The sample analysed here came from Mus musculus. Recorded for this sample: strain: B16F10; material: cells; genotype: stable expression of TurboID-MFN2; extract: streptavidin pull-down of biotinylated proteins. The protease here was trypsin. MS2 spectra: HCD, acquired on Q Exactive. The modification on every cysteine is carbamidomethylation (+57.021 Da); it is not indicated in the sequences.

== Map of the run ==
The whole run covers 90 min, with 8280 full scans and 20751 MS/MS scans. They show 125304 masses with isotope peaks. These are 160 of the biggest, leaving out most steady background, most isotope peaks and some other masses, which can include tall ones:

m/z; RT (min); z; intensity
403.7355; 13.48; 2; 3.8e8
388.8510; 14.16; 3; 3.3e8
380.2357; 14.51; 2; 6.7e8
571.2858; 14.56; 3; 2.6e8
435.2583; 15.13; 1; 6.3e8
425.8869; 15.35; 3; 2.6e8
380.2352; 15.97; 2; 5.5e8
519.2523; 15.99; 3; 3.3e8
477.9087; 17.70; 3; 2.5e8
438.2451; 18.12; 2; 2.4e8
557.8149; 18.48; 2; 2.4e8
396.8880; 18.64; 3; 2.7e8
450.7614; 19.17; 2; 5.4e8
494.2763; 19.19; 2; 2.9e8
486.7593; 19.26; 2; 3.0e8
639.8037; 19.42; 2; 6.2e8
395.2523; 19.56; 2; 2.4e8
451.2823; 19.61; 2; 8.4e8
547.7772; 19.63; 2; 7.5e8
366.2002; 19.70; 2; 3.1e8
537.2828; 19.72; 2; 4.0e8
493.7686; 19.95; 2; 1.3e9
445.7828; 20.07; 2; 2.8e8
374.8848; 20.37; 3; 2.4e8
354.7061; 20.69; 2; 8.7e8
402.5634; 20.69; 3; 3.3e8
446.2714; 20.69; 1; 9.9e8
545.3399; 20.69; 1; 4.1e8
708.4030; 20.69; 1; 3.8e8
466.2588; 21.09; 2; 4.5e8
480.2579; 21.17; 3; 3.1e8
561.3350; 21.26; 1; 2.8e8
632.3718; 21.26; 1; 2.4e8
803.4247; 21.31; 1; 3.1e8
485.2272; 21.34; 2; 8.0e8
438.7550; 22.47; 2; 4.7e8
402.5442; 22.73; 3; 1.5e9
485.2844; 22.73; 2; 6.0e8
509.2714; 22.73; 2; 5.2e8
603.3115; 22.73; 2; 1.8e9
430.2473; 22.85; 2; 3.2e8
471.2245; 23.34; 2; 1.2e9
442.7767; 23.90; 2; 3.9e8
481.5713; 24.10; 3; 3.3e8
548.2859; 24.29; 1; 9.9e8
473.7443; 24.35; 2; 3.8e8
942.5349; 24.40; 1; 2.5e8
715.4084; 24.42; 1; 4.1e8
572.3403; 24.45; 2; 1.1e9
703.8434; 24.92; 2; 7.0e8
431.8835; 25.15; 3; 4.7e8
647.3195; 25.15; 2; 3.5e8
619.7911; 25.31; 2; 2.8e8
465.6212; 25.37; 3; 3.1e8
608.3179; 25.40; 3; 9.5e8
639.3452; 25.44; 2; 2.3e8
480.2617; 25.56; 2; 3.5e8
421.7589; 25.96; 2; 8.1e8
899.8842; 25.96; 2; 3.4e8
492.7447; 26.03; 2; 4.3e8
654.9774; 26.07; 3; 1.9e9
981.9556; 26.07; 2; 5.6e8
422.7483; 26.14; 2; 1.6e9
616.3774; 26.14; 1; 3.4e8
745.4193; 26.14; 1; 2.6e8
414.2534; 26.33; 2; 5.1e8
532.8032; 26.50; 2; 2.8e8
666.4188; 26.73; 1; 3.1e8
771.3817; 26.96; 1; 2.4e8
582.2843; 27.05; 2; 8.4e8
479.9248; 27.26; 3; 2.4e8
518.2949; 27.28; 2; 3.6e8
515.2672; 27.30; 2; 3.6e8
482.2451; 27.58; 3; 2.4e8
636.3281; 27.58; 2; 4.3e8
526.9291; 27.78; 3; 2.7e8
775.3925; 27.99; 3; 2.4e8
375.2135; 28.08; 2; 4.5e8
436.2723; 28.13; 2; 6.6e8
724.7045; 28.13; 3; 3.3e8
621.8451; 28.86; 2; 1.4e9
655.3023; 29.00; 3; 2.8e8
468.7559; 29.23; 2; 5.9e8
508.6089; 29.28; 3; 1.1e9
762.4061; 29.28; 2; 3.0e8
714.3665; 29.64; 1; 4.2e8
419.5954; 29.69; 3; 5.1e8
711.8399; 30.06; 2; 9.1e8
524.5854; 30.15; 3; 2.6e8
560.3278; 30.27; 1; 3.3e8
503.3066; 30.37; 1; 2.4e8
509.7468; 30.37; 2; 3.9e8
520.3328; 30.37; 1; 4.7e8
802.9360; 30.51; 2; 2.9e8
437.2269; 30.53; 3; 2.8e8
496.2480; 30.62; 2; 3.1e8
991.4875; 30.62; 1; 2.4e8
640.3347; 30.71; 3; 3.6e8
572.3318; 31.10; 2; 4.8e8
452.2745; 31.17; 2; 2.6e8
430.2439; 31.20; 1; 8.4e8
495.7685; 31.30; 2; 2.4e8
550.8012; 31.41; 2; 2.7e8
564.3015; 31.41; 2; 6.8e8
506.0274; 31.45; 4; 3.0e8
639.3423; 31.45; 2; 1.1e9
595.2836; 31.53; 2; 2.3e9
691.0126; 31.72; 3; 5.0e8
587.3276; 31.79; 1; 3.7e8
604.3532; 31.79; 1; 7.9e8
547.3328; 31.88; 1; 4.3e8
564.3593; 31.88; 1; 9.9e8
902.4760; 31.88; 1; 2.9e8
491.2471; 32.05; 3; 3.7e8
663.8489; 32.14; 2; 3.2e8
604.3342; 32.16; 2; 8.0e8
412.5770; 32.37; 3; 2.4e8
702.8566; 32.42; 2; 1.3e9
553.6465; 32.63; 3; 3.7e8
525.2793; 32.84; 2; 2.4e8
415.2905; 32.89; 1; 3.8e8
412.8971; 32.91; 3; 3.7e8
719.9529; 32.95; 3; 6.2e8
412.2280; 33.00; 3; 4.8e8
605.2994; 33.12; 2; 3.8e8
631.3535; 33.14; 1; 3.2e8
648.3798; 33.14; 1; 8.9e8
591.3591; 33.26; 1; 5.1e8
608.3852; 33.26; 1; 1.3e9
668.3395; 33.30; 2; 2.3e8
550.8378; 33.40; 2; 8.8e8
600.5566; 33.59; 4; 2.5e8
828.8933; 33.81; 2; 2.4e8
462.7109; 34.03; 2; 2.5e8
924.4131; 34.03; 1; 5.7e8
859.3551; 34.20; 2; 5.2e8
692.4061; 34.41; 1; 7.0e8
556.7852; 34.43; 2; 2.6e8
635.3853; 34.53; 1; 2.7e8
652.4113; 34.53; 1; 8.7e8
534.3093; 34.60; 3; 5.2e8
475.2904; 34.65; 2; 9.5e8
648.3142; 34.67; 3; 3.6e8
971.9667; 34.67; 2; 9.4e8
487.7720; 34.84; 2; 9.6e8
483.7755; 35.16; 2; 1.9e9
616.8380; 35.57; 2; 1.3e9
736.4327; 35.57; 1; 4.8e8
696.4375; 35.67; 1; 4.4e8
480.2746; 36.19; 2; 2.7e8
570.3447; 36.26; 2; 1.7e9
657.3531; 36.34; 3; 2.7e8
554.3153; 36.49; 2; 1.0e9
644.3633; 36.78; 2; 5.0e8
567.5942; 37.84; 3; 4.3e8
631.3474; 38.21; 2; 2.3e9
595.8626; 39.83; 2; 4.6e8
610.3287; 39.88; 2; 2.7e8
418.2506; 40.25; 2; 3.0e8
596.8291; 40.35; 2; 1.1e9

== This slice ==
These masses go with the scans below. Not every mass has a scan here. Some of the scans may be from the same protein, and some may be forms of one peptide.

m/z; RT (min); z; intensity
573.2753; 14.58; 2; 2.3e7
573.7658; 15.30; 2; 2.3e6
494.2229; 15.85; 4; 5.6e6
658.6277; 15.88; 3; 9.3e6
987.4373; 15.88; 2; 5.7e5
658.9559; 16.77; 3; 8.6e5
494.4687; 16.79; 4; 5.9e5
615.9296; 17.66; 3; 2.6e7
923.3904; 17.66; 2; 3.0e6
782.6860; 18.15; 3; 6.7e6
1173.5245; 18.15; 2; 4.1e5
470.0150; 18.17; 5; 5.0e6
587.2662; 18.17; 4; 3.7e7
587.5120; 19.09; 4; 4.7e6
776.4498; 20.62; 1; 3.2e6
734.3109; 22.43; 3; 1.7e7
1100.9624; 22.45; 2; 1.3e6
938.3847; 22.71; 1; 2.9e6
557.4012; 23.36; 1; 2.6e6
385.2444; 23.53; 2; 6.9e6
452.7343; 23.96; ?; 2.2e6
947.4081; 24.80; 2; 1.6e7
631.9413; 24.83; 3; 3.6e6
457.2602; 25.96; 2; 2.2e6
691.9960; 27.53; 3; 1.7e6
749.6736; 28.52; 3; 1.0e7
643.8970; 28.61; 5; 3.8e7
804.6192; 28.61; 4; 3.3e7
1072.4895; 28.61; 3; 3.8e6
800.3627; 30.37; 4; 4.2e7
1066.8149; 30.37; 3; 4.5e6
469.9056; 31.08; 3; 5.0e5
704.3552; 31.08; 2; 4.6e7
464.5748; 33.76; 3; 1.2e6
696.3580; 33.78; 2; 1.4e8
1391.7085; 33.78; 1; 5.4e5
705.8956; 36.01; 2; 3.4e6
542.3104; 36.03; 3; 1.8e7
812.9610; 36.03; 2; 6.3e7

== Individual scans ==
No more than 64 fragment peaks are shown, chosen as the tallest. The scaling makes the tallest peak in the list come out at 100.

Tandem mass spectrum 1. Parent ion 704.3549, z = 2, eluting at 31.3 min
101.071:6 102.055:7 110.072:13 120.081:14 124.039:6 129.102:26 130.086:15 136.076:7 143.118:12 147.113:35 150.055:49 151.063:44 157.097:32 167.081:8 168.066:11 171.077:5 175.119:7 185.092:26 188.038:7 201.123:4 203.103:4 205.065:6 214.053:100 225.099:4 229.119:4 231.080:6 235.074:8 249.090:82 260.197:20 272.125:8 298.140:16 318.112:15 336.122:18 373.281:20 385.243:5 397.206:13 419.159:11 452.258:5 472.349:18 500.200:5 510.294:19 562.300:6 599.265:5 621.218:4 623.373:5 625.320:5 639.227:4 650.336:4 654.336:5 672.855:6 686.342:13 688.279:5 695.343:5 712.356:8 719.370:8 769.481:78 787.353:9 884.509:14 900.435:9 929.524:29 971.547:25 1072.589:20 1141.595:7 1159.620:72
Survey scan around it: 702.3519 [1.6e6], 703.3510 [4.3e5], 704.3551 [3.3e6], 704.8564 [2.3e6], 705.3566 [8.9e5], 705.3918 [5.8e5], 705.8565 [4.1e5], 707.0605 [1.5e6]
Likeliest peptide: TM(+15.99)STSDPAEVLIK - 99%
Protein: Protein LYRIC (Mtdh, Q80WJ7)
Interpreted peaks:
mz,ion
147.113,y1 +K
260.197,y2 +I
373.281,y3 +L
472.349,y4 +V
769.481,y7 +PAE
385.243,y7^2
884.509,y8 +D
971.547,y9 +S
1072.589,y10 +T
1159.620,y11 +S
249.090,b2 +TM(+15.99)
336.122,b3 +S
639.227,b6 +TSD
129.102,y1-H2O
130.086,y1-NH3
185.092,b2-CH4SO
231.080,b2-H2O
272.125,b3-CH4SO
318.112,b3-H2O
419.159,b4-H2O
621.218,b6-H2O
201.123,int EV-CO
229.119,int EV
235.074,int M(+15.99)S
298.140,int PAE
397.206,int PAEV
510.294,int PAEVL
623.373,int PAEVLI
102.055,imm E

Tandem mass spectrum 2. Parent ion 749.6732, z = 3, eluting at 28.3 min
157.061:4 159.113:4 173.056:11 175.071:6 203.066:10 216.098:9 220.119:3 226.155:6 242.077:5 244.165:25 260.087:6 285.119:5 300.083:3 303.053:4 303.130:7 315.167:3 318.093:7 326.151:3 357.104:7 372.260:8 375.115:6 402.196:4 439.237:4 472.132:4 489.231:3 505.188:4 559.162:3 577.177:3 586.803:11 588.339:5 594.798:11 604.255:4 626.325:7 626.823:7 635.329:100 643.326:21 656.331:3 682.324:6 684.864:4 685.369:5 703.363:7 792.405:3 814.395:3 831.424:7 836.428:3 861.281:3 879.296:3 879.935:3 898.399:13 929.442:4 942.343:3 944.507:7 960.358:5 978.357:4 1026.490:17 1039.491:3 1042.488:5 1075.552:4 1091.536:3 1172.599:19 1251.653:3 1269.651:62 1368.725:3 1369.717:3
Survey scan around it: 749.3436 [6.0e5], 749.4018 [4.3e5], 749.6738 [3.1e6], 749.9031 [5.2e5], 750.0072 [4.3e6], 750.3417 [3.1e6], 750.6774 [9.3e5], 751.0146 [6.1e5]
Likeliest peptide: GDSDN(+0.98)SSSQVPPMLQDTDKPK - 70%
Protein: Protein LYRIC (Mtdh, Q80WJ7), if the peptide is right
Interpreted peaks:
mz,ion
244.165,y2 +PK
372.260,y3 +K
588.339,y5 +TD
703.363,y6 +D
831.424,y7 +Q
944.507,y8 +L
1075.552,y9 +M
1172.599,y10 +P
586.803,y10^2
1269.651,y11 +P
635.329,y11^2
1368.725,y12 +V
684.864,y12^2
792.405,y14^2 +SQ
173.056,b2 +GD
260.087,b3 +S
375.115,b4 +D
577.177,b6 +N(+0.98)S
879.296,b9 +SSQ
978.357,b10 +V
226.155,y2-H2O
814.395,y7-NH3
1251.653,y11-H2O
626.325,y11-H2O^2
626.823,y11-NH3^2
242.077,b3-H2O
357.104,b4-H2O
472.132,b5-H2O
559.162,b6-H2O
861.281,b9-H2O
960.358,b10-H2O
157.061,int SS-H2O
175.071,int SS
203.066,int DS
216.098,int SQ
285.119,int SSQ-H2O
300.083,int DSD-H2O
303.130,int SSQ
315.167,int SQV
318.093,int DSD
326.151,int PPM
402.196,int SSQV
439.237,int PPML
682.324,int PPMLQD
685.369,y12^2 isotope
1369.717,y12 isotope

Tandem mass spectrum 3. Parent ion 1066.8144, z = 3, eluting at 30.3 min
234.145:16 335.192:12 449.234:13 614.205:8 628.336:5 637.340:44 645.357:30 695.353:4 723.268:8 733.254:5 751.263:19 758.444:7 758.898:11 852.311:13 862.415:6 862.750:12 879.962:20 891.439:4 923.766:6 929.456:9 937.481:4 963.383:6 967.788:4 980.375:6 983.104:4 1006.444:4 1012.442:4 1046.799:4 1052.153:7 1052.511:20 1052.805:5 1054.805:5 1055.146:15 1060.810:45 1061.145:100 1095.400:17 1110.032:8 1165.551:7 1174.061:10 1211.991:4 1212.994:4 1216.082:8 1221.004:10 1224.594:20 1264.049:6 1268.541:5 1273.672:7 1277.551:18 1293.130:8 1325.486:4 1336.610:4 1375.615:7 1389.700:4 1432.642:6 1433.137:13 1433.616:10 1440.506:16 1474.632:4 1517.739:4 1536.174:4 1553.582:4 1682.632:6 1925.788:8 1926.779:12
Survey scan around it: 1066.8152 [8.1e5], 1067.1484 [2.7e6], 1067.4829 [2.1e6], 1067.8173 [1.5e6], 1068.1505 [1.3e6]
Likeliest peptide: (-17.03)-QGEDNSHTQDTEDLEKDTREELPVNTSK - 99%
Protein: Protein LYRIC (Mtdh, Q80WJ7)
Interpreted peaks:
mz,ion
234.145,y2 +SK
335.192,y3 +T
449.234,y4 +N
645.357,y6 +PV
758.444,y7 +L
1273.672,y11
637.340,y11^2
758.898,y13^2 +KD
879.962,y15^2 +LE
937.481,y16^2 +D
1052.511,y18^2 +TE
1110.032,y19^2 +D
1174.061,y20^2 +Q
1224.594,y21^2 +T
1293.130,y22^2 +H
1336.610,y23^2 +S
967.788,y25^3 +DN
614.205,b6
751.263,b7 +H
852.311,b8 +T
980.375,b9 +Q
1095.400,b10 +D
1325.486,b12 +TE
1440.506,b13 +D
1553.582,b14 +L
1682.632,b15 +E
1925.788,b17 +KD
963.383,b17^2
1221.004,b21^2
1277.551,b22^2 +L
1375.615,b24^2 +PV
1432.642,b25^2 +N
628.336,y6-NH3
1165.551,y20-NH3^2
1216.082,y21-NH3^2
733.254,b7-H2O
1211.991,b21-H2O^2
1268.541,b22-H2O^2
1474.632,b26-NH3^2
723.268,a7
1060.810,p-H2O^3
1061.145,p-NH3^3
1433.137,b25^2 isotope
1926.779,b17 isotope

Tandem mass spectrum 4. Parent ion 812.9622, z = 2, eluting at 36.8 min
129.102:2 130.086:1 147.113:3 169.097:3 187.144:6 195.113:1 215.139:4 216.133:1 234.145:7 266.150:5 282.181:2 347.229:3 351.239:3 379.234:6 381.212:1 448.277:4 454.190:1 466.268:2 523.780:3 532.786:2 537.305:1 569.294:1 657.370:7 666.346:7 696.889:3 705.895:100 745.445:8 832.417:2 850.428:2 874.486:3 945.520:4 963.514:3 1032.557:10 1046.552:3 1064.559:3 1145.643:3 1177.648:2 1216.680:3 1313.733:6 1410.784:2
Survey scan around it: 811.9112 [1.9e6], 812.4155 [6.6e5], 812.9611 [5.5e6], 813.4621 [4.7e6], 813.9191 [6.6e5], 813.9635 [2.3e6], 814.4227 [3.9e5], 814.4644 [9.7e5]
Likeliest peptide: TLPPAISAEPSITLSK - 99%
Protein: Protein LYRIC (Mtdh, Q80WJ7)
Interpreted peaks:
mz,ion
147.113,y1 +K
234.145,y2 +S
347.229,y3 +L
448.277,y4 +T
745.445,y7 +PSI
874.486,y8 +E
945.520,y9 +A
1032.557,y10 +S
1145.643,y11 +I
1216.680,y12 +A
1313.733,y13 +P
657.370,y13^2
1410.784,y14 +P
705.895,y14^2
215.139,b2 +TL
1064.559,b11
1177.648,b12 +I
129.102,y1-H2O
130.086,y1-NH3
216.133,y2-H2O
696.889,y14-H2O^2
1046.552,b11-H2O
187.144,a2
169.097,int PA
195.113,int PP
266.150,int PPA
282.181,int PAI
379.234,int LPPA
466.268,int PPAIS
537.305,int PPAISA
569.294,int PAISAE

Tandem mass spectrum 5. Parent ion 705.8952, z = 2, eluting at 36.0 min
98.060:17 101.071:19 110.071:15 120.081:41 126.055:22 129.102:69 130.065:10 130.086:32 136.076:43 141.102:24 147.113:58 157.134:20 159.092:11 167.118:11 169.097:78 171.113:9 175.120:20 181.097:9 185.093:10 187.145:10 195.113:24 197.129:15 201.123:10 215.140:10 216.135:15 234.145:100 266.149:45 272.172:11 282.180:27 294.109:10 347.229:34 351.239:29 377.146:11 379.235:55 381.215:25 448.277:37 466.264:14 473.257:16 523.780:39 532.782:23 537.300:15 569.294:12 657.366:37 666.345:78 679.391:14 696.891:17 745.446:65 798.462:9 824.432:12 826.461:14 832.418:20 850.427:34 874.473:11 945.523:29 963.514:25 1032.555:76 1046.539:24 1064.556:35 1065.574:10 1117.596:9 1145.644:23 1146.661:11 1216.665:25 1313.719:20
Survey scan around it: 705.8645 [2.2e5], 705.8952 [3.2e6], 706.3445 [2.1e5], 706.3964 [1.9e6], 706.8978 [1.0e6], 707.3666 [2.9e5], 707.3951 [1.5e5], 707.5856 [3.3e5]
Relative to scan 4, this peptide measures about 214.13 Da lighter. The two peak together, so the shorter may have broken off the longer in the ion source. The peaks in common include scan 4's y7, y8, y9, y10, y11, y12, y13 and y13^2. Shifted by that mass: scan 4's b11 to 850.427 (b9 here), b12 to 963.514 (b10 here).
Likeliest peptide: PPAISAEPSITLSK - 99%
Protein: Protein LYRIC (Mtdh, Q80WJ7)
Interpreted peaks:
mz,ion
147.113,y1 +K
234.145,y2 +S
347.229,y3 +L
448.277,y4 +T
745.446,y7 +PSI
874.473,y8 +E
945.523,y9 +A
473.257,y9^2
1032.555,y10 +S
1145.644,y11 +I
1216.665,y12 +A
1313.719,y13 +P
657.366,y13^2
195.113,b2 +PP
266.149,b3 +A
379.235,b4 +I
466.264,b5 +S
537.300,b6 +A
666.345,b7 +E
850.427,b9 +PS
963.514,b10 +I
1064.556,b11 +T
129.102,y1-H2O
130.086,y1-NH3
216.135,y2-H2O
832.418,b9-H2O
1046.539,b11-H2O
167.118,a2
351.239,a4
696.891,p-H2O^2
141.102,int PA-CO
169.097,int PA
185.093,int PS
187.145,int IT-CO
197.129,int IT-H2O
201.123,int IS
215.140,int IT
282.180,int PAI
569.294,int PAISAE

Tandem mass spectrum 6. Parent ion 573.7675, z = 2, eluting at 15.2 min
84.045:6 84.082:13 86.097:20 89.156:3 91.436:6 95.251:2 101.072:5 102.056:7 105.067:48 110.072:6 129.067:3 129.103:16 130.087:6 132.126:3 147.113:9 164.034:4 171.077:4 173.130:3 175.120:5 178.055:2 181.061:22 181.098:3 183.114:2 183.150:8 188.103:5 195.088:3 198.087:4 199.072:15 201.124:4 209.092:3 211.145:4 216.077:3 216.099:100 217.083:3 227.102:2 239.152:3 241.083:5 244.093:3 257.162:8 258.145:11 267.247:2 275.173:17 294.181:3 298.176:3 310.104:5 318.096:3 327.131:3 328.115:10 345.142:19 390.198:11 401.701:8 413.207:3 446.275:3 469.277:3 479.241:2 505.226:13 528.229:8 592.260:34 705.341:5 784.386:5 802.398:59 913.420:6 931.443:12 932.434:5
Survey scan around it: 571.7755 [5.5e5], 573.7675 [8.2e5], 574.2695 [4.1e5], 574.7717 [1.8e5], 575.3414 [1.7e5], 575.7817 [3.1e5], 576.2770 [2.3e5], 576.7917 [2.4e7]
Likeliest peptide: SQEPISN(+0.98)DQK - 99%
Protein: Protein LYRIC (Mtdh, Q80WJ7)
Interpreted peaks:
mz,ion
147.113,y1 +K
275.173,y2 +Q
390.198,y3 +D
505.226,y4 +N(+0.98)
592.260,y5 +S
705.341,y6 +I
802.398,y7 +P
401.701,y7^2
931.443,y8 +E
216.099,b2 +SQ
345.142,b3 +E
129.103,y1-H2O
130.087,y1-NH3
257.162,y2-H2O
258.145,y2-NH3
784.386,y7-H2O
913.420,y8-H2O
198.087,b2-H2O
199.072,b2-NH3
327.131,b3-H2O
328.115,b3-NH3
188.103,a2
173.130,int IS-CO
183.114,int IS-H2O
183.150,int PI-CO
201.124,int IS
209.092,int EP-H2O
211.145,int PI
227.102,int EP
244.093,int DQ
298.176,int PIS
318.096,int SN(+0.98)D
413.207,int PISN(+0.98)
528.229,int PISN(+0.98)D
84.045,imm E-H2O
84.082,imm K-NH3
86.097,imm L/I
101.072,imm Q
102.056,imm E

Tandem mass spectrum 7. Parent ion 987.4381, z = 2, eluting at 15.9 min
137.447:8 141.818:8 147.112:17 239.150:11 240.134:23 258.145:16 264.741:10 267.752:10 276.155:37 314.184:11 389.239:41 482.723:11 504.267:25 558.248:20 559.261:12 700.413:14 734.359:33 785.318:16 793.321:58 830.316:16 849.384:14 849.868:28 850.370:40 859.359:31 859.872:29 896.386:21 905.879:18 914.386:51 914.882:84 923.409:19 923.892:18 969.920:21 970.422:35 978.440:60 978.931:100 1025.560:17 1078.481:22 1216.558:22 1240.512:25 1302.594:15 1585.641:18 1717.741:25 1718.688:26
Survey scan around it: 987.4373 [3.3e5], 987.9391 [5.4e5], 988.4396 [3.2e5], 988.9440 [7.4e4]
Likeliest peptide: KQGEDNSHTQDTEDLEK - 99%
Protein: Protein LYRIC (Mtdh, Q80WJ7)
Interpreted peaks:
mz,ion
147.112,y1 +K
276.155,y2 +E
389.239,y3 +L
504.267,y4 +D
734.359,y6 +TE
849.384,y7 +D
1078.481,y9 +TQ
1302.594,y11 +SH
1717.741,y15
859.359,y15^2
314.184,b3 +KQG
558.248,b5 +ED
896.386,b8 +NSH
1240.512,b11 +TQD
1585.641,b14 +TED
793.321,b14^2
849.868,b15^2 +L
914.386,b16^2 +E
258.145,y2-H2O
850.370,y15-H2O^2
914.882,y16-NH3^2
239.150,b2-H2O
240.134,b2-NH3
905.879,b16-NH3^2
978.440,p-H2O^2
978.931,p-NH3^2

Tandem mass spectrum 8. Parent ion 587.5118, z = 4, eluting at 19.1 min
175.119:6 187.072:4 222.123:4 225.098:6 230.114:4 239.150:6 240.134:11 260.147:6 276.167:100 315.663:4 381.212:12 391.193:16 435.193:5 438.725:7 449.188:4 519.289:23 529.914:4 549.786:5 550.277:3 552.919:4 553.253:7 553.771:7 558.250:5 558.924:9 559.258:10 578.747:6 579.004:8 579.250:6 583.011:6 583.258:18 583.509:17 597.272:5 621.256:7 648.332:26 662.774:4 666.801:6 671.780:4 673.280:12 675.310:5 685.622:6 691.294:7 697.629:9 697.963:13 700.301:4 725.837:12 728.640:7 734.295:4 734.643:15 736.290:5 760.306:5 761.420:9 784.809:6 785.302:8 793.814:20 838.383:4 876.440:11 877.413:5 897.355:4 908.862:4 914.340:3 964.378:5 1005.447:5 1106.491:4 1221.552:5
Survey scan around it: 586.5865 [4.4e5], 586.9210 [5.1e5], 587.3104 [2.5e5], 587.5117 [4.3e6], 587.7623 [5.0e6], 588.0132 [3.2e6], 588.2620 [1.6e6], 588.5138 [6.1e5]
Likeliest peptide: KQGEDN(+0.98)SHTQDTEDLEKDTR - 98%
Protein: Protein LYRIC (Mtdh, Q80WJ7)
Interpreted peaks:
mz,ion
175.119,y1 +R
276.167,y2 +T
391.193,y3 +D
519.289,y4 +K
260.147,y4^2
648.332,y5 +E
761.420,y6 +L
381.212,y6^2
876.440,y7 +D
438.725,y7^2
553.771,y9^2 +TE
1221.552,y10 +D
675.310,y11^2 +Q
725.837,y12^2 +T
529.914,y13^3 +H
558.924,y14^3 +S
597.272,y15^3 +N(+0.98)
697.629,y18^3 +GED
558.250,b5
673.280,b6 +N(+0.98)
760.306,b7 +S
449.188,b8^2 +H
621.256,b11^2 +TQD
671.780,b12^2 +T
793.814,b14^2 +ED
691.294,b18^3
315.663,y5-H2O^2
666.801,y11-NH3^2
239.150,b2-H2O
240.134,b2-NH3
662.774,b12-H2O^2
784.809,b14-H2O^2
785.302,b14-NH3^2
583.011,p-H2O^4
583.258,p-NH3^4
187.072,int GE
225.098,int SH
230.114,int TQ
559.258,y14^3 isotope
583.509,p-NH3^4 isotope
697.963,y18^3 isotope

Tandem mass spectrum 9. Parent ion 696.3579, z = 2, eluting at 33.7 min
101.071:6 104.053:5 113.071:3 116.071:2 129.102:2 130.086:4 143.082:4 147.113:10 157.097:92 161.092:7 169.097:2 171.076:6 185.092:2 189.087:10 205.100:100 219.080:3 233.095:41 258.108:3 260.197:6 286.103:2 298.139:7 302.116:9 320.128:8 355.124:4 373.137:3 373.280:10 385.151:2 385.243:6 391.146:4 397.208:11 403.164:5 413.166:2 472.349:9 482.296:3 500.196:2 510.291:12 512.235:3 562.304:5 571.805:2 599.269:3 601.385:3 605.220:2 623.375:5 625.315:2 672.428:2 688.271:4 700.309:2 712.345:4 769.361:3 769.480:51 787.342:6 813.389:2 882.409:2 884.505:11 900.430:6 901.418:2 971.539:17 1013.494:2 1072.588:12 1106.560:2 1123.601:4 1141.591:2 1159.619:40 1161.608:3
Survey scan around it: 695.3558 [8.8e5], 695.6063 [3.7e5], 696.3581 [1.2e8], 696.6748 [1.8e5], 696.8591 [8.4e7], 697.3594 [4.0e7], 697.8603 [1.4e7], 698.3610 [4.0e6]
Against scan 1, this peptide measures about 15.99 Da lighter. The peaks in common include that scan's y3, y4, y7, y7^2, y8, y9, y10 and y11. Moved by the same mass: that scan's b2 to 233.095, b3 to 320.128.
Likeliest peptide: TMSTSDPAEVLIK - 99%
Protein: Protein LYRIC (Mtdh, Q80WJ7)
Interpreted peaks:
mz,ion
147.113,y1 +K
260.197,y2 +I
373.280,y3 +L
472.349,y4 +V
601.385,y5 +E
672.428,y6 +A
769.480,y7 +P
385.243,y7^2
884.505,y8 +D
971.539,y9 +S
1072.588,y10 +T
1159.619,y11 +S
233.095,b2 +TM
320.128,b3 +S
129.102,y1-H2O
130.086,y1-NH3
571.805,y11-NH3^2
302.116,b3-H2O
403.164,b4-H2O
605.220,b6-H2O
205.100,a2
161.092,int ST-CO
169.097,int PA
171.076,int ST-H2O
189.087,int ST
219.080,int MS
298.139,int PAE
391.146,int STSD
397.208,int PAEV
413.166,int DPAE
510.291,int PAEVL
623.375,int PAEVLI
104.053,imm M

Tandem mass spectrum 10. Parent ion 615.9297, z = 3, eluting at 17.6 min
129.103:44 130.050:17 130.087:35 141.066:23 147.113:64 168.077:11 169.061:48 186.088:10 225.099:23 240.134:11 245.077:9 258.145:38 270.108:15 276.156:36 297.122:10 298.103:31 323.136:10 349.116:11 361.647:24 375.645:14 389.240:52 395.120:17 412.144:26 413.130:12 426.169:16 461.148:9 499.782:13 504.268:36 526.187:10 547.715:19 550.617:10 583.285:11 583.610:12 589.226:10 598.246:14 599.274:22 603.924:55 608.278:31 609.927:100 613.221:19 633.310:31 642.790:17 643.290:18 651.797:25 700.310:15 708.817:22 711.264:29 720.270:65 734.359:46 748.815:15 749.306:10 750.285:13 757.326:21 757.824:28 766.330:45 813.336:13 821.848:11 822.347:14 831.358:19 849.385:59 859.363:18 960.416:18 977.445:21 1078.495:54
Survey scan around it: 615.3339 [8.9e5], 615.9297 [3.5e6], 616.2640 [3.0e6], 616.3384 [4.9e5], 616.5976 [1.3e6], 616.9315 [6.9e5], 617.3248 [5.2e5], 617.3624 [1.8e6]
Against scan 7, the neutral mass is about 128.09 Da lighter. Recurring here: that scan's y1, y2, y3, y4, y6, y7, y9 and y15^2. Shifted by that mass: that scan's b3 to 186.088 (b2 here).
Likeliest peptide: QGEDNSHTQDTEDLEK - 99%
Protein: Protein LYRIC (Mtdh, Q80WJ7)
Interpreted peaks:
mz,ion
147.113,y1 +K
276.156,y2 +E
389.240,y3 +L
504.268,y4 +D
633.310,y5 +E
734.359,y6 +T
849.385,y7 +D
977.445,y8 +Q
1078.495,y9 +T
608.278,y10^2 +H
651.797,y11^2 +S
708.817,y12^2 +N
766.330,y13^2 +D
859.363,y15^2 +GE
186.088,b2 +QG
129.103,y1-H2O
130.087,y1-NH3
258.145,y2-H2O
960.416,y8-NH3
599.274,y10-H2O^2
642.790,y11-H2O^2
700.310,y12-NH3^2
757.326,y13-H2O^2
757.824,y13-NH3^2
821.848,y14-H2O^2
822.347,y14-NH3^2
168.077,b2-H2O
169.061,b2-NH3
297.122,b3-H2O
298.103,b3-NH3
412.144,b4-H2O
413.130,b4-NH3
526.187,b5-H2O
613.221,b6-H2O
750.285,b7-H2O
375.645,b7-H2O^2
426.169,b8-H2O^2
547.715,b10-H2O^2
720.270,b13-H2O^2
609.927,p-H2O^3
225.099,int SH
245.077,int ED
643.290,y11-H2O^2 isotope

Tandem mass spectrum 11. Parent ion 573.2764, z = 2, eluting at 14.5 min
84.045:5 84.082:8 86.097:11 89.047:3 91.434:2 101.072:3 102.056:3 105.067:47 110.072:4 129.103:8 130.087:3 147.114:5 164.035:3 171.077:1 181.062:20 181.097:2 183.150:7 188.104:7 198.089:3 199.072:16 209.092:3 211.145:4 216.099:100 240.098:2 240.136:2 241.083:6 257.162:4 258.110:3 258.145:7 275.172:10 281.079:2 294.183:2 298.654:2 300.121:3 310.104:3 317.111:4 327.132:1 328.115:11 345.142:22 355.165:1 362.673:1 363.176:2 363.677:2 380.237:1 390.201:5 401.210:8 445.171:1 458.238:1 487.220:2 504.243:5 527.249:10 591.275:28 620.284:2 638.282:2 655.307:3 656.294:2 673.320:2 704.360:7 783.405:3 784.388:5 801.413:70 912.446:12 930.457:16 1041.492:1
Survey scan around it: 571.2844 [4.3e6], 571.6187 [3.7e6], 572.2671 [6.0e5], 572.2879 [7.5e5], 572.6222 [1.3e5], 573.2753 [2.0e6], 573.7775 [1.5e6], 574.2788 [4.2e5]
Relative to scan 6, this peptide measures about 0.98 Da lighter. The peaks in common include scan 6's b2, b3, y1, y2 and y3. Moved by the same mass, divided by the ion's charge: that scan's y4 to 504.243, y5 to 591.275, y6 to 704.360, y7 to 801.413, y7^2 to 401.210.
Likeliest peptide: SQEPISNDQK - 99%
Protein: Protein LYRIC (Mtdh, Q80WJ7)
Interpreted peaks:
mz,ion
147.114,y1 +K
275.172,y2 +Q
390.201,y3 +D
504.243,y4 +N
591.275,y5 +S
704.360,y6 +I
801.413,y7 +P
401.210,y7^2
930.457,y8 +E
216.099,b2 +SQ
345.142,b3 +E
129.103,y1-H2O
130.087,y1-NH3
257.162,y2-H2O
258.145,y2-NH3
487.220,y4-NH3
783.405,y7-H2O
784.388,y7-NH3
912.446,y8-H2O
1041.492,y9-NH3
198.089,b2-H2O
199.072,b2-NH3
327.132,b3-H2O
328.115,b3-NH3
188.104,a2
183.150,int PI-CO
211.145,int PI
240.098,int QE-H2O
258.110,int QE
317.111,int SND
355.165,int QEP
445.171,int SNDQ
527.249,int PISND
655.307,int PISNDQ
84.045,imm E-H2O
84.082,imm K-NH3
86.097,imm L/I
101.072,imm Q
102.056,imm E

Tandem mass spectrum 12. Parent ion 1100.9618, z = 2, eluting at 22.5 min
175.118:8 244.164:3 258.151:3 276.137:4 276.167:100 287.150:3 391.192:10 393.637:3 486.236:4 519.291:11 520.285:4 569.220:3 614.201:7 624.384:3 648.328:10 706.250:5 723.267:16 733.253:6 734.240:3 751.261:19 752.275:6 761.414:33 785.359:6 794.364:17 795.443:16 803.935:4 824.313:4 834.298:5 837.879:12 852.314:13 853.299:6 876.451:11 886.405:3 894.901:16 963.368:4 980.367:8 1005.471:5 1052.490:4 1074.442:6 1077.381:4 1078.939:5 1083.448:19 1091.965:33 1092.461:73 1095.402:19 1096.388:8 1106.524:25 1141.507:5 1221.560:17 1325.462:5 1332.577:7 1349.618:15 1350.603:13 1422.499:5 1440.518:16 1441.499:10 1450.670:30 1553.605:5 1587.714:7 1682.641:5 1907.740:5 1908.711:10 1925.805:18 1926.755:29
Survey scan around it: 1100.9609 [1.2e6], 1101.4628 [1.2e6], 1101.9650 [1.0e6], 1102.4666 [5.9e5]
Relative to scan 3, the neutral mass is about 997.51 Da lighter. Recurring here: that scan's b8, b9, b10, b12, b13, b14, b15 and b17^2. Moved by the same mass, divided by the ion's charge: scan 3's y11 to 276.167 (y2 here), y22^2 to 794.364 (y13^2 here).
Likeliest peptide: (-17.03)-QGEDNSHTQDTEDLEKDTR - 99%
Protein: Protein LYRIC (Mtdh, Q80WJ7)
Interpreted peaks:
mz,ion
175.118,y1 +R
276.167,y2 +T
391.192,y3 +D
519.291,y4 +K
648.328,y5 +E
761.414,y6 +L
876.451,y7 +D
1005.471,y8 +E
1106.524,y9 +T
1221.560,y10 +D
1349.618,y11 +Q
1450.670,y12 +T
1587.714,y13 +H
794.364,y13^2
837.879,y14^2 +S
894.901,y15^2 +N
614.201,b6
751.261,b7 +H
852.314,b8 +T
980.367,b9 +Q
1095.402,b10 +D
1325.462,b12 +TE
1440.518,b13 +D
1553.605,b14 +L
1682.641,b15 +E
963.368,b17^2 +KD
258.151,y2-H2O
1332.577,y11-NH3
785.359,y13-H2O^2
886.405,y15-NH3^2
733.253,b7-H2O
734.240,b7-NH3
834.298,b8-H2O
1077.381,b10-H2O
1422.499,b13-H2O
1907.740,b17-H2O
1908.711,b17-NH3
723.267,a7
824.313,a8
1091.965,p-H2O^2
1092.461,p-NH3^2

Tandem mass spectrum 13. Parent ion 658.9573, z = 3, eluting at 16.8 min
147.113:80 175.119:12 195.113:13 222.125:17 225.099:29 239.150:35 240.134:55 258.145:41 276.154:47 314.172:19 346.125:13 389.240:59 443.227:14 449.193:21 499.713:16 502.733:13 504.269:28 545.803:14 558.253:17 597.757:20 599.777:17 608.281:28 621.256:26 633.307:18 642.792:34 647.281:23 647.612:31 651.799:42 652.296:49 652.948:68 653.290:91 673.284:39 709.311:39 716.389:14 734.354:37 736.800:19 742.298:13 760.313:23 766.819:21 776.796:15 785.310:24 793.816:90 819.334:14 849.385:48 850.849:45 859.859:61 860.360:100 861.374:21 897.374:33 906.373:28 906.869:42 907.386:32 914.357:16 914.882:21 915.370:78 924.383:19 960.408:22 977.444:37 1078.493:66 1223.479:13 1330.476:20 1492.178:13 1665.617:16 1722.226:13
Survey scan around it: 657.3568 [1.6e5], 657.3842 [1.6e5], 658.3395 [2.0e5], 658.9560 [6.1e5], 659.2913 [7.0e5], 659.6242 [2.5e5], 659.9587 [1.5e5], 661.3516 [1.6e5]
Compared with scan 7, the neutral mass is about 0.99 Da heavier. The peaks in common include that scan's b5, y1, y2, y3, y4, y6, y7 and y9. Moved by the same mass, divided by the ion's charge: that scan's b8 to 897.374, b14^2 to 793.816, b16^2 to 914.882, y15^2 to 859.859.
Likeliest peptide: KQGEDN(+0.98)SHTQDTEDLEK - 99%
Protein: Protein LYRIC (Mtdh, Q80WJ7)
Interpreted peaks:
mz,ion
147.113,y1 +K
276.154,y2 +E
389.240,y3 +L
504.269,y4 +D
633.307,y5 +E
734.354,y6 +T
849.385,y7 +D
977.444,y8 +Q
1078.493,y9 +T
608.281,y10^2 +H
651.799,y11^2 +S
709.311,y12^2 +N(+0.98)
766.819,y13^2 +D
859.859,y15^2 +GE
443.227,b4
558.253,b5 +D
673.284,b6 +N(+0.98)
760.313,b7 +S
897.374,b8 +H
449.193,b8^2
499.713,b9^2 +T
621.256,b11^2 +QD
793.816,b14^2 +TED
914.882,b16^2 +LE
258.145,y2-H2O
960.408,y8-NH3
642.792,y11-H2O^2
850.849,y15-H2O^2
915.370,y16-NH3^2
239.150,b2-H2O
240.134,b2-NH3
742.298,b7-H2O
1223.479,b11-H2O
785.310,b14-NH3^2
906.373,b16-NH3^2
652.948,p-H2O^3
653.290,p-NH3^3
225.099,int SH
346.125,int DTE
652.296,y11^2 isotope
860.360,y15^2 isotope
906.869,b16-NH3^2 isotope

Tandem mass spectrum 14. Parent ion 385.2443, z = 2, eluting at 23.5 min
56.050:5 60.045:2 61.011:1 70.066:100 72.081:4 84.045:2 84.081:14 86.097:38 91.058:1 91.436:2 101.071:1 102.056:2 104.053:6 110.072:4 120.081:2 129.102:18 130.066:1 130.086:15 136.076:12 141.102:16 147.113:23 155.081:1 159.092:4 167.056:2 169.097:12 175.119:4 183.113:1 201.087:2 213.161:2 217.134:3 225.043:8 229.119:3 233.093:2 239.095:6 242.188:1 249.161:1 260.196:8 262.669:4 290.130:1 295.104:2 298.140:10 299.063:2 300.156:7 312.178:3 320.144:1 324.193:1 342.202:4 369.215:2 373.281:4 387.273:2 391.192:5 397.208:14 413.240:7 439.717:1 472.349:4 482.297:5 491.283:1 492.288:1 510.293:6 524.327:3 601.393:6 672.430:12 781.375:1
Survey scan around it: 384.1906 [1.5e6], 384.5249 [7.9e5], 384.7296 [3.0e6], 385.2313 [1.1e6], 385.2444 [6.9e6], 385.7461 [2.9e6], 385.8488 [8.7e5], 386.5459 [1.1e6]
Against scan 9, this peptide measures about 622.23 Da lighter. Shared peaks include scan 9's y1, y2, y3, y4, y5 and y6.
Likeliest peptide: PAEVLIK - 99%
Protein: Protein LYRIC (Mtdh, Q80WJ7)
Interpreted peaks:
mz,ion
147.113,y1 +K
260.196,y2 +I
373.281,y3 +L
472.349,y4 +V
601.393,y5 +E
672.430,y6 +A
169.097,b2 +PA
298.140,b3 +E
397.208,b4 +V
510.293,b5 +L
129.102,y1-H2O
130.086,y1-NH3
242.188,y2-H2O
141.102,a2
369.215,a4
482.297,a5
201.087,int AE
213.161,int VL
229.119,int EV
300.156,int AEV
324.193,int EVL-H2O
342.202,int EVL
413.240,int AEVL
70.066,imm P
72.081,imm V
84.045,imm E-H2O
84.081,imm K-NH3
86.097,imm L/I
102.056,imm E

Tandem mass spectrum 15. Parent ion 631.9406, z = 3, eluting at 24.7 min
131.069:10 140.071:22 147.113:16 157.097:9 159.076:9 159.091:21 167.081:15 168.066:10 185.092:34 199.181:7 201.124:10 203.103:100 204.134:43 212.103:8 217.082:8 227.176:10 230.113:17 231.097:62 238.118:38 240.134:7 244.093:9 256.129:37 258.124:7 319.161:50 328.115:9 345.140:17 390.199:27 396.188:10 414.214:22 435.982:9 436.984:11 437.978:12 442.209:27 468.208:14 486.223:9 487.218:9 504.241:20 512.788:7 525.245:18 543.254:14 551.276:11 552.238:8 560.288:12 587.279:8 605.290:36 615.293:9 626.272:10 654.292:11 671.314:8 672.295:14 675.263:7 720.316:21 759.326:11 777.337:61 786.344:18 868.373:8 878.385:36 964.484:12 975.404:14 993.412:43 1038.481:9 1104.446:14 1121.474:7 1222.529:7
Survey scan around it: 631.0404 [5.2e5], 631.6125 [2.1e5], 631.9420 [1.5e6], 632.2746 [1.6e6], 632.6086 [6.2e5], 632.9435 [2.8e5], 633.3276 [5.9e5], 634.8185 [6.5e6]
Likeliest peptide: TEPSAWTQDTGDTNAN(+0.98)GK - 99%
Protein: Protein LYRIC (Mtdh, Q80WJ7)
Interpreted peaks:
mz,ion
147.113,y1 +K
204.134,y2 +G
319.161,y3 +N(+0.98)
390.199,y4 +A
504.241,y5 +N
605.290,y6 +T
720.316,y7 +D
777.337,y8 +G
878.385,y9 +T
993.412,y10 +D
1121.474,y11 +Q
1222.529,y12 +T
231.097,b2 +TE
486.223,b5 +PSA
672.295,b6 +W
487.218,y5-NH3
587.279,y6-H2O
759.326,y8-H2O
975.404,y10-H2O
1104.446,y11-NH3
552.238,y11-H2O^2
468.208,b5-H2O
654.292,b6-H2O
203.103,a2
626.272,p-NH3^3
157.097,int PS-CO
159.076,int SA
167.081,int PS-H2O
185.092,int PS
212.103,int TQ-H2O
217.082,int DT
230.113,int TQ
238.118,int PSA-H2O
244.093,int QD
256.129,int PSA
258.124,int AW
345.140,int TQD
442.209,int PSAW
543.254,int PSAWT
671.314,int PSAWTQ
159.091,imm W

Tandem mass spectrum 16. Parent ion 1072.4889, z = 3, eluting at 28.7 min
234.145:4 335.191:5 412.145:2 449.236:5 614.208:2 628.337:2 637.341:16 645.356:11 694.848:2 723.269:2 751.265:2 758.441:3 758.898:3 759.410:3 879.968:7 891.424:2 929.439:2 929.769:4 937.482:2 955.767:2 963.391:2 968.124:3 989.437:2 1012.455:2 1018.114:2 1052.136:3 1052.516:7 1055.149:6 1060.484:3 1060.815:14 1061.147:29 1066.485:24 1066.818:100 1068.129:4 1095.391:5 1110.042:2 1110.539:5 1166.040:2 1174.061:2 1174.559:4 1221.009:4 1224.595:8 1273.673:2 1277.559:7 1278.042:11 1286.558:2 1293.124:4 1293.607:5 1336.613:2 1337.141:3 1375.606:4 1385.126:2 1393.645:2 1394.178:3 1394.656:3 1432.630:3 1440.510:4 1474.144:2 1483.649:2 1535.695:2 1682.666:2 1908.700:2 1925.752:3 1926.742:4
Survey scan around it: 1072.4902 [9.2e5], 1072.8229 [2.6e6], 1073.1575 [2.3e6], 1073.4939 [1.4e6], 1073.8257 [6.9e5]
Relative to scan 3, the neutral mass is about 17.02 Da heavier. The peaks in common include that scan's y15^2, y16^2, y18^2, y19^2, y20^2, y21^2, y22^2 and y23^2.
Likeliest peptide: QGEDNSHTQDTEDLEKDTREELPVNTSK - 99%
Protein: Protein LYRIC (Mtdh, Q80WJ7)
Interpreted peaks:
mz,ion
234.145,y2 +SK
335.191,y3 +T
449.236,y4 +N
645.356,y6 +PV
758.441,y7 +L
1273.673,y11
637.341,y11^2
694.848,y12^2 +D
758.898,y13^2 +K
879.968,y15^2 +LE
937.482,y16^2 +D
1052.516,y18^2 +TE
1110.042,y19^2 +D
1174.061,y20^2 +Q
1224.595,y21^2 +T
1293.124,y22^2 +H
1336.613,y23^2 +S
1393.645,y24^2 +N
628.337,y6-NH3
1385.126,y24-NH3^2
1535.695,y27-NH3^2
412.145,b4-H2O
614.208,b6-NH3
751.265,b7-NH3
1095.391,b10-NH3
1440.510,b13-NH3
1682.666,b15-NH3
1925.752,b17-NH3
963.391,b17-NH3^2
1221.009,b21-NH3^2
1277.559,b22-NH3^2
1375.606,b24-NH3^2
1432.630,b25-NH3^2
1066.485,p-H2O^3
1066.818,p-NH3^3
1110.539,y19^2 isotope
1174.559,y20^2 isotope
1926.742,b17-NH3 isotope

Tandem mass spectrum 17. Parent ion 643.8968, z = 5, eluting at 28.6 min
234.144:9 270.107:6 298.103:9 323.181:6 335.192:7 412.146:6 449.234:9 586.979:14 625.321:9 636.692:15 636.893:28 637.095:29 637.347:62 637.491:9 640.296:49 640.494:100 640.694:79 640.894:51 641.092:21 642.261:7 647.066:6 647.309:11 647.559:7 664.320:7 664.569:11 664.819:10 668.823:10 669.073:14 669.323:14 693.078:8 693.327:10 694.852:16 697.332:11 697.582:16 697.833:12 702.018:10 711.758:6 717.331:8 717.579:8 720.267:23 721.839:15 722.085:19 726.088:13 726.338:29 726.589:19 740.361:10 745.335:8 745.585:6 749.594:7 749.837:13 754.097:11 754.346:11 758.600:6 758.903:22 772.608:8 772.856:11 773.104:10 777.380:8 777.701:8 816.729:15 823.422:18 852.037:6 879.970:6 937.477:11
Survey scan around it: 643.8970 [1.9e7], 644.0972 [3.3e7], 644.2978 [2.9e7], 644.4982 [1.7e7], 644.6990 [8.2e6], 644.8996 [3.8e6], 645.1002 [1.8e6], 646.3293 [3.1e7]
Same neutral mass as scan 16, at another charge and at about the same time. Recurring here: scan 16's y2, y3, y4, y11^2, y12^2, y13^2, y15^2 and y16^2.
Likeliest peptide: QGEDNSHTQDTEDLEKDTREELPVNTSK - 90%
Protein: Protein LYRIC (Mtdh, Q80WJ7)
Interpreted peaks:
mz,ion
234.144,y2 +SK
335.192,y3 +T
449.234,y4 +N
323.181,y6^2 +PV
637.347,y11^2
694.852,y12^2 +D
758.903,y13^2 +K
823.422,y14^2 +E
879.970,y15^2 +L
586.979,y15^3
937.477,y16^2 +D
625.321,y16^3
702.018,y18^3 +TE
740.361,y19^3 +D
816.729,y21^3 +TQ
298.103,b3-NH3
412.146,b4-H2O
720.267,b13-H2O^2
640.296,p-H2O^5
640.494,p-NH3^5
640.694,p-NH3^5 isotope
640.894,p-NH3^5 2nd isotope
641.092,p-NH3^5 3rd isotope

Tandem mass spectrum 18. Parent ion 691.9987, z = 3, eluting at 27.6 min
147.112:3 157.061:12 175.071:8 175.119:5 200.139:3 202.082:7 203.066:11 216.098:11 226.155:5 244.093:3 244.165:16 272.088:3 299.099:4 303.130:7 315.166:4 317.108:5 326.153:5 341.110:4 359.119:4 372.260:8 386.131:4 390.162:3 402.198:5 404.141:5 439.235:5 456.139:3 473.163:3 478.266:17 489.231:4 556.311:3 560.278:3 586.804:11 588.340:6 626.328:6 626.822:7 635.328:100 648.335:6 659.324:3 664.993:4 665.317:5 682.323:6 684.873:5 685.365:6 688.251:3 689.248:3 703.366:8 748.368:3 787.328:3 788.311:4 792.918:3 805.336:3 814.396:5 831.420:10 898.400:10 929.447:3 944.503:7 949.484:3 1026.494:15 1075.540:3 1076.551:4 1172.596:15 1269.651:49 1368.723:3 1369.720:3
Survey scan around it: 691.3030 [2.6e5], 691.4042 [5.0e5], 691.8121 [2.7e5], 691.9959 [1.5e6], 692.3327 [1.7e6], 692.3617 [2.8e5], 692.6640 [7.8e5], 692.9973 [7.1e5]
Likeliest peptide: SDNSSSQVPPMLQDTDKPK - 99%
Protein: Protein LYRIC (Mtdh, Q80WJ7)
Interpreted peaks:
mz,ion
147.112,y1 +K
244.165,y2 +P
372.260,y3 +K
588.340,y5 +TD
703.366,y6 +D
831.420,y7 +Q
944.503,y8 +L
1075.540,y9 +M
1172.596,y10 +P
586.804,y10^2
1269.651,y11 +P
635.328,y11^2
1368.723,y12 +V
203.066,b2 +SD
317.108,b3 +N
404.141,b4 +S
805.336,b8
226.155,y2-H2O
814.396,y7-NH3
626.328,y11-H2O^2
626.822,y11-NH3^2
299.099,b3-H2O
386.131,b4-H2O
473.163,b5-H2O
688.251,b7-H2O
787.328,b8-H2O
788.311,b8-NH3
175.071,a2
202.082,int NS
216.098,int SQ
244.093,int QD
303.130,int SSQ
315.166,int SQV
326.153,int PPM
390.162,int SSSQ
402.198,int SSQV
439.235,int PPML
682.323,int PPMLQD
1076.551,y9 isotope
1369.720,y12 isotope

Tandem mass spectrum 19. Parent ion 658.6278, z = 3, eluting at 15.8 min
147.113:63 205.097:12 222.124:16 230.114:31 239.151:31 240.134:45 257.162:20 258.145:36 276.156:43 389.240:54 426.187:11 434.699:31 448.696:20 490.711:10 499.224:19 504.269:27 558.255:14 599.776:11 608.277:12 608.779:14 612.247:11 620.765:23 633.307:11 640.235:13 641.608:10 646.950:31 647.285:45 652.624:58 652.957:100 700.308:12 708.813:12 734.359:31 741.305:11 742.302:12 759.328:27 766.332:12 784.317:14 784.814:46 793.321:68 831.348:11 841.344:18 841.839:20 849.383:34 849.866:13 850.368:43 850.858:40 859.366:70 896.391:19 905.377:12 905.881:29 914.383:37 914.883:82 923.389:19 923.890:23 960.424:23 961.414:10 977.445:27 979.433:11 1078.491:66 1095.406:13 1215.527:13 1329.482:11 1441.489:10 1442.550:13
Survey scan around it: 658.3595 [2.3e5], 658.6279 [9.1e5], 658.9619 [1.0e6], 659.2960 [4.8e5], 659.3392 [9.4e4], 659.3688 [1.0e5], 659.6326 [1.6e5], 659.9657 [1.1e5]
Same neutral mass as scan 7, at another charge and at about the same time. The peaks in common include scan 7's y1, y2, y3, y4, y6, y7, y9 and y15^2.
Likeliest peptide: KQGEDNSHTQDTEDLEK - 99%
Protein: Protein LYRIC (Mtdh, Q80WJ7)
Interpreted peaks:
mz,ion
147.113,y1 +K
276.156,y2 +E
389.240,y3 +L
504.269,y4 +D
633.307,y5 +E
734.359,y6 +T
849.383,y7 +D
977.445,y8 +Q
1078.491,y9 +T
608.277,y10^2 +H
708.813,y12^2 +NS
766.332,y13^2 +D
859.366,y15^2 +GE
923.389,y16^2 +Q
257.162,b2 +KQ
558.255,b5 +GED
759.328,b7 +NS
896.391,b8 +H
448.696,b8^2
499.224,b9^2 +T
620.765,b11^2 +QD
793.321,b14^2 +TED
849.866,b15^2 +L
914.383,b16^2 +E
258.145,y2-H2O
960.424,y8-NH3
599.776,y10-NH3^2
700.308,y12-NH3^2
850.368,y15-H2O^2
850.858,y15-NH3^2
914.883,y16-NH3^2
239.151,b2-H2O
240.134,b2-NH3
741.305,b7-H2O
742.302,b7-NH3
979.433,b9-H2O
490.711,b9-NH3^2
612.247,b11-NH3^2
784.317,b14-H2O^2
784.814,b14-NH3^2
841.344,b15-NH3^2
905.377,b16-H2O^2
905.881,b16-NH3^2
652.624,p-H2O^3
652.957,p-NH3^3
230.114,int TQ
608.779,y10^2 isotope
841.839,b15-NH3^2 isotope
923.890,y16^2 isotope

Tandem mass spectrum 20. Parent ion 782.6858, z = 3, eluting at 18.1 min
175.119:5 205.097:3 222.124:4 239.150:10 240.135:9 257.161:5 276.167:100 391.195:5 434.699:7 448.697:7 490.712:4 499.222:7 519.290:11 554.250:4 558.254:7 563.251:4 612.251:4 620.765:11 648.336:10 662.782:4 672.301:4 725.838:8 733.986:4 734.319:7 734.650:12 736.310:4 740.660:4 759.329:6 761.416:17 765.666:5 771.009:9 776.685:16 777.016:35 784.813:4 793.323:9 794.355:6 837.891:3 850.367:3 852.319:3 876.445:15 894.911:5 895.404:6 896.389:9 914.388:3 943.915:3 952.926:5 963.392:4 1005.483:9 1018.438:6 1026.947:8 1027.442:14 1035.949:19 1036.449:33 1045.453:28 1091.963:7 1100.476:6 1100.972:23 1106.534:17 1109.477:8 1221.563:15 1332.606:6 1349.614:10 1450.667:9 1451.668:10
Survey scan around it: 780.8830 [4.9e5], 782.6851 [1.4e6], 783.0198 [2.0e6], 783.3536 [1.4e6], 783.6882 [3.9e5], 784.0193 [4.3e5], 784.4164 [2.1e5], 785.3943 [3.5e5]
Against scan 8, this peptide measures about 0.98 Da lighter. Shared peaks include that scan's y2, y3, y4, y5, y6, y7, y10 and y12^2. Shifted by that mass, divided by the ion's charge: that scan's b6 to 672.301, b7 to 759.329, b8^2 to 448.697, b11^2 to 620.765, b14^2 to 793.323.
Likeliest peptide: KQGEDNSHTQDTEDLEKDTR - 99%
Protein: Protein LYRIC (Mtdh, Q80WJ7)
Interpreted peaks:
mz,ion
175.119,y1 +R
276.167,y2 +T
391.195,y3 +D
519.290,y4 +K
648.336,y5 +E
761.416,y6 +L
876.445,y7 +D
1005.483,y8 +E
1106.534,y9 +T
1221.563,y10 +D
1349.614,y11 +Q
1450.667,y12 +T
725.838,y12^2
837.891,y14^2 +SH
894.911,y15^2 +N
1045.453,y18^2 +GED
1109.477,y19^2 +Q
257.161,b2 +KQ
558.254,b5 +GED
672.301,b6 +N
759.329,b7 +S
896.389,b8 +H
448.697,b8^2
499.222,b9^2 +T
563.251,b10^2 +Q
620.765,b11^2 +D
793.323,b14^2 +TED
914.388,b16^2 +LE
1035.949,b18^2 +KD
1332.606,y11-NH3
943.915,y16-NH3^2
1036.449,y18-H2O^2
1100.476,y19-H2O^2
1100.972,y19-NH3^2
239.150,b2-H2O
240.135,b2-NH3
490.712,b9-NH3^2
554.250,b10-H2O^2
612.251,b11-NH3^2
662.782,b12-NH3^2
784.813,b14-NH3^2
1026.947,b18-H2O^2
1027.442,b18-NH3^2
776.685,p-H2O^3
777.016,p-NH3^3
895.404,y15^2 isotope
1451.668,y12 isotope

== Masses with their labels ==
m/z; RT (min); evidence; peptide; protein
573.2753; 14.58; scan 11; SQEPISNDQK; Mtdh
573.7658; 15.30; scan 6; SQEPISN(+0.98)DQK; Mtdh
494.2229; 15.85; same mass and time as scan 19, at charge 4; KQGEDNSHTQDTEDLEK; Mtdh
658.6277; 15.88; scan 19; KQGEDNSHTQDTEDLEK; Mtdh
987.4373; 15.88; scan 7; KQGEDNSHTQDTEDLEK; Mtdh
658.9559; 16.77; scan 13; KQGEDN(+0.98)SHTQDTEDLEK; Mtdh
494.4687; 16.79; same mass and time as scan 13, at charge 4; KQGEDN(+0.98)SHTQDTEDLEK; Mtdh
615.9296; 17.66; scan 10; QGEDNSHTQDTEDLEK; Mtdh
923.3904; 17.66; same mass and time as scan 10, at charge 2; QGEDNSHTQDTEDLEK; Mtdh
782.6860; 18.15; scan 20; KQGEDNSHTQDTEDLEKDTR; Mtdh
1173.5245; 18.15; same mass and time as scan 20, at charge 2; KQGEDNSHTQDTEDLEKDTR; Mtdh
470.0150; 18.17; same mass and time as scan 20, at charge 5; KQGEDNSHTQDTEDLEKDTR; Mtdh
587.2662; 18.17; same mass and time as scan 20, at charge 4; KQGEDNSHTQDTEDLEKDTR; Mtdh
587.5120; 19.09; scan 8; KQGEDN(+0.98)SHTQDTEDLEKDTR; Mtdh
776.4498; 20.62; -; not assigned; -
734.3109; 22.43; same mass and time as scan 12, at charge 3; (-17.03)-QGEDNSHTQDTEDLEKDTR; Mtdh
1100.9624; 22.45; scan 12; (-17.03)-QGEDNSHTQDTEDLEKDTR; Mtdh
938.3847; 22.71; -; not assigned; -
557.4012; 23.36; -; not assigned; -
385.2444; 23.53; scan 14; PAEVLIK; Mtdh
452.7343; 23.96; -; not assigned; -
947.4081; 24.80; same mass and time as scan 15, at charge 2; TEPSAWTQDTGDTNAN(+0.98)GK; Mtdh
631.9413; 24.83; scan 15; TEPSAWTQDTGDTNAN(+0.98)GK; Mtdh
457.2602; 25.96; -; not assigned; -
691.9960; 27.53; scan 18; SDNSSSQVPPMLQDTDKPK; Mtdh
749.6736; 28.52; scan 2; GDSDN(+0.98)SSSQVPPMLQDTDKPK (uncertain); Mtdh, if the peptide is right
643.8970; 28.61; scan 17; QGEDNSHTQDTEDLEKDTREELPVNTSK; Mtdh
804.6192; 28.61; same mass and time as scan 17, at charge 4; QGEDNSHTQDTEDLEKDTREELPVNTSK; Mtdh
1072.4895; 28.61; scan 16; QGEDNSHTQDTEDLEKDTREELPVNTSK; Mtdh
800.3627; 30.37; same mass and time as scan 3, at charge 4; (-17.03)-QGEDNSHTQDTEDLEKDTREELPVNTSK; Mtdh
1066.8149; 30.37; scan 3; (-17.03)-QGEDNSHTQDTEDLEKDTREELPVNTSK; Mtdh
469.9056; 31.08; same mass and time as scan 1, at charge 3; TM(+15.99)STSDPAEVLIK; Mtdh
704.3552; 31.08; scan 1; TM(+15.99)STSDPAEVLIK; Mtdh
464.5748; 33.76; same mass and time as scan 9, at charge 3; TMSTSDPAEVLIK; Mtdh
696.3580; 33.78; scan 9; TMSTSDPAEVLIK; Mtdh
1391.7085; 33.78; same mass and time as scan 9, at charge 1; TMSTSDPAEVLIK; Mtdh
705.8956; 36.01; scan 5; PPAISAEPSITLSK; Mtdh
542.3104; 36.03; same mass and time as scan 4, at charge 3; TLPPAISAEPSITLSK; Mtdh
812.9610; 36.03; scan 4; TLPPAISAEPSITLSK; Mtdh

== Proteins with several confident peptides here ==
- Scans 1, 3, 4, 5, 6, 7, 8, 9, 10, 11, 12, 13, 14, 15, 16, 17, 18, 19 and 20: 12 peptides of Protein LYRIC (Mtdh, Q80WJ7). These scans cover residues 314-331, 412-421, 448-476, 489-501, 508-523 and 526-544 of its 579 residues. Scan 2 may belong here too.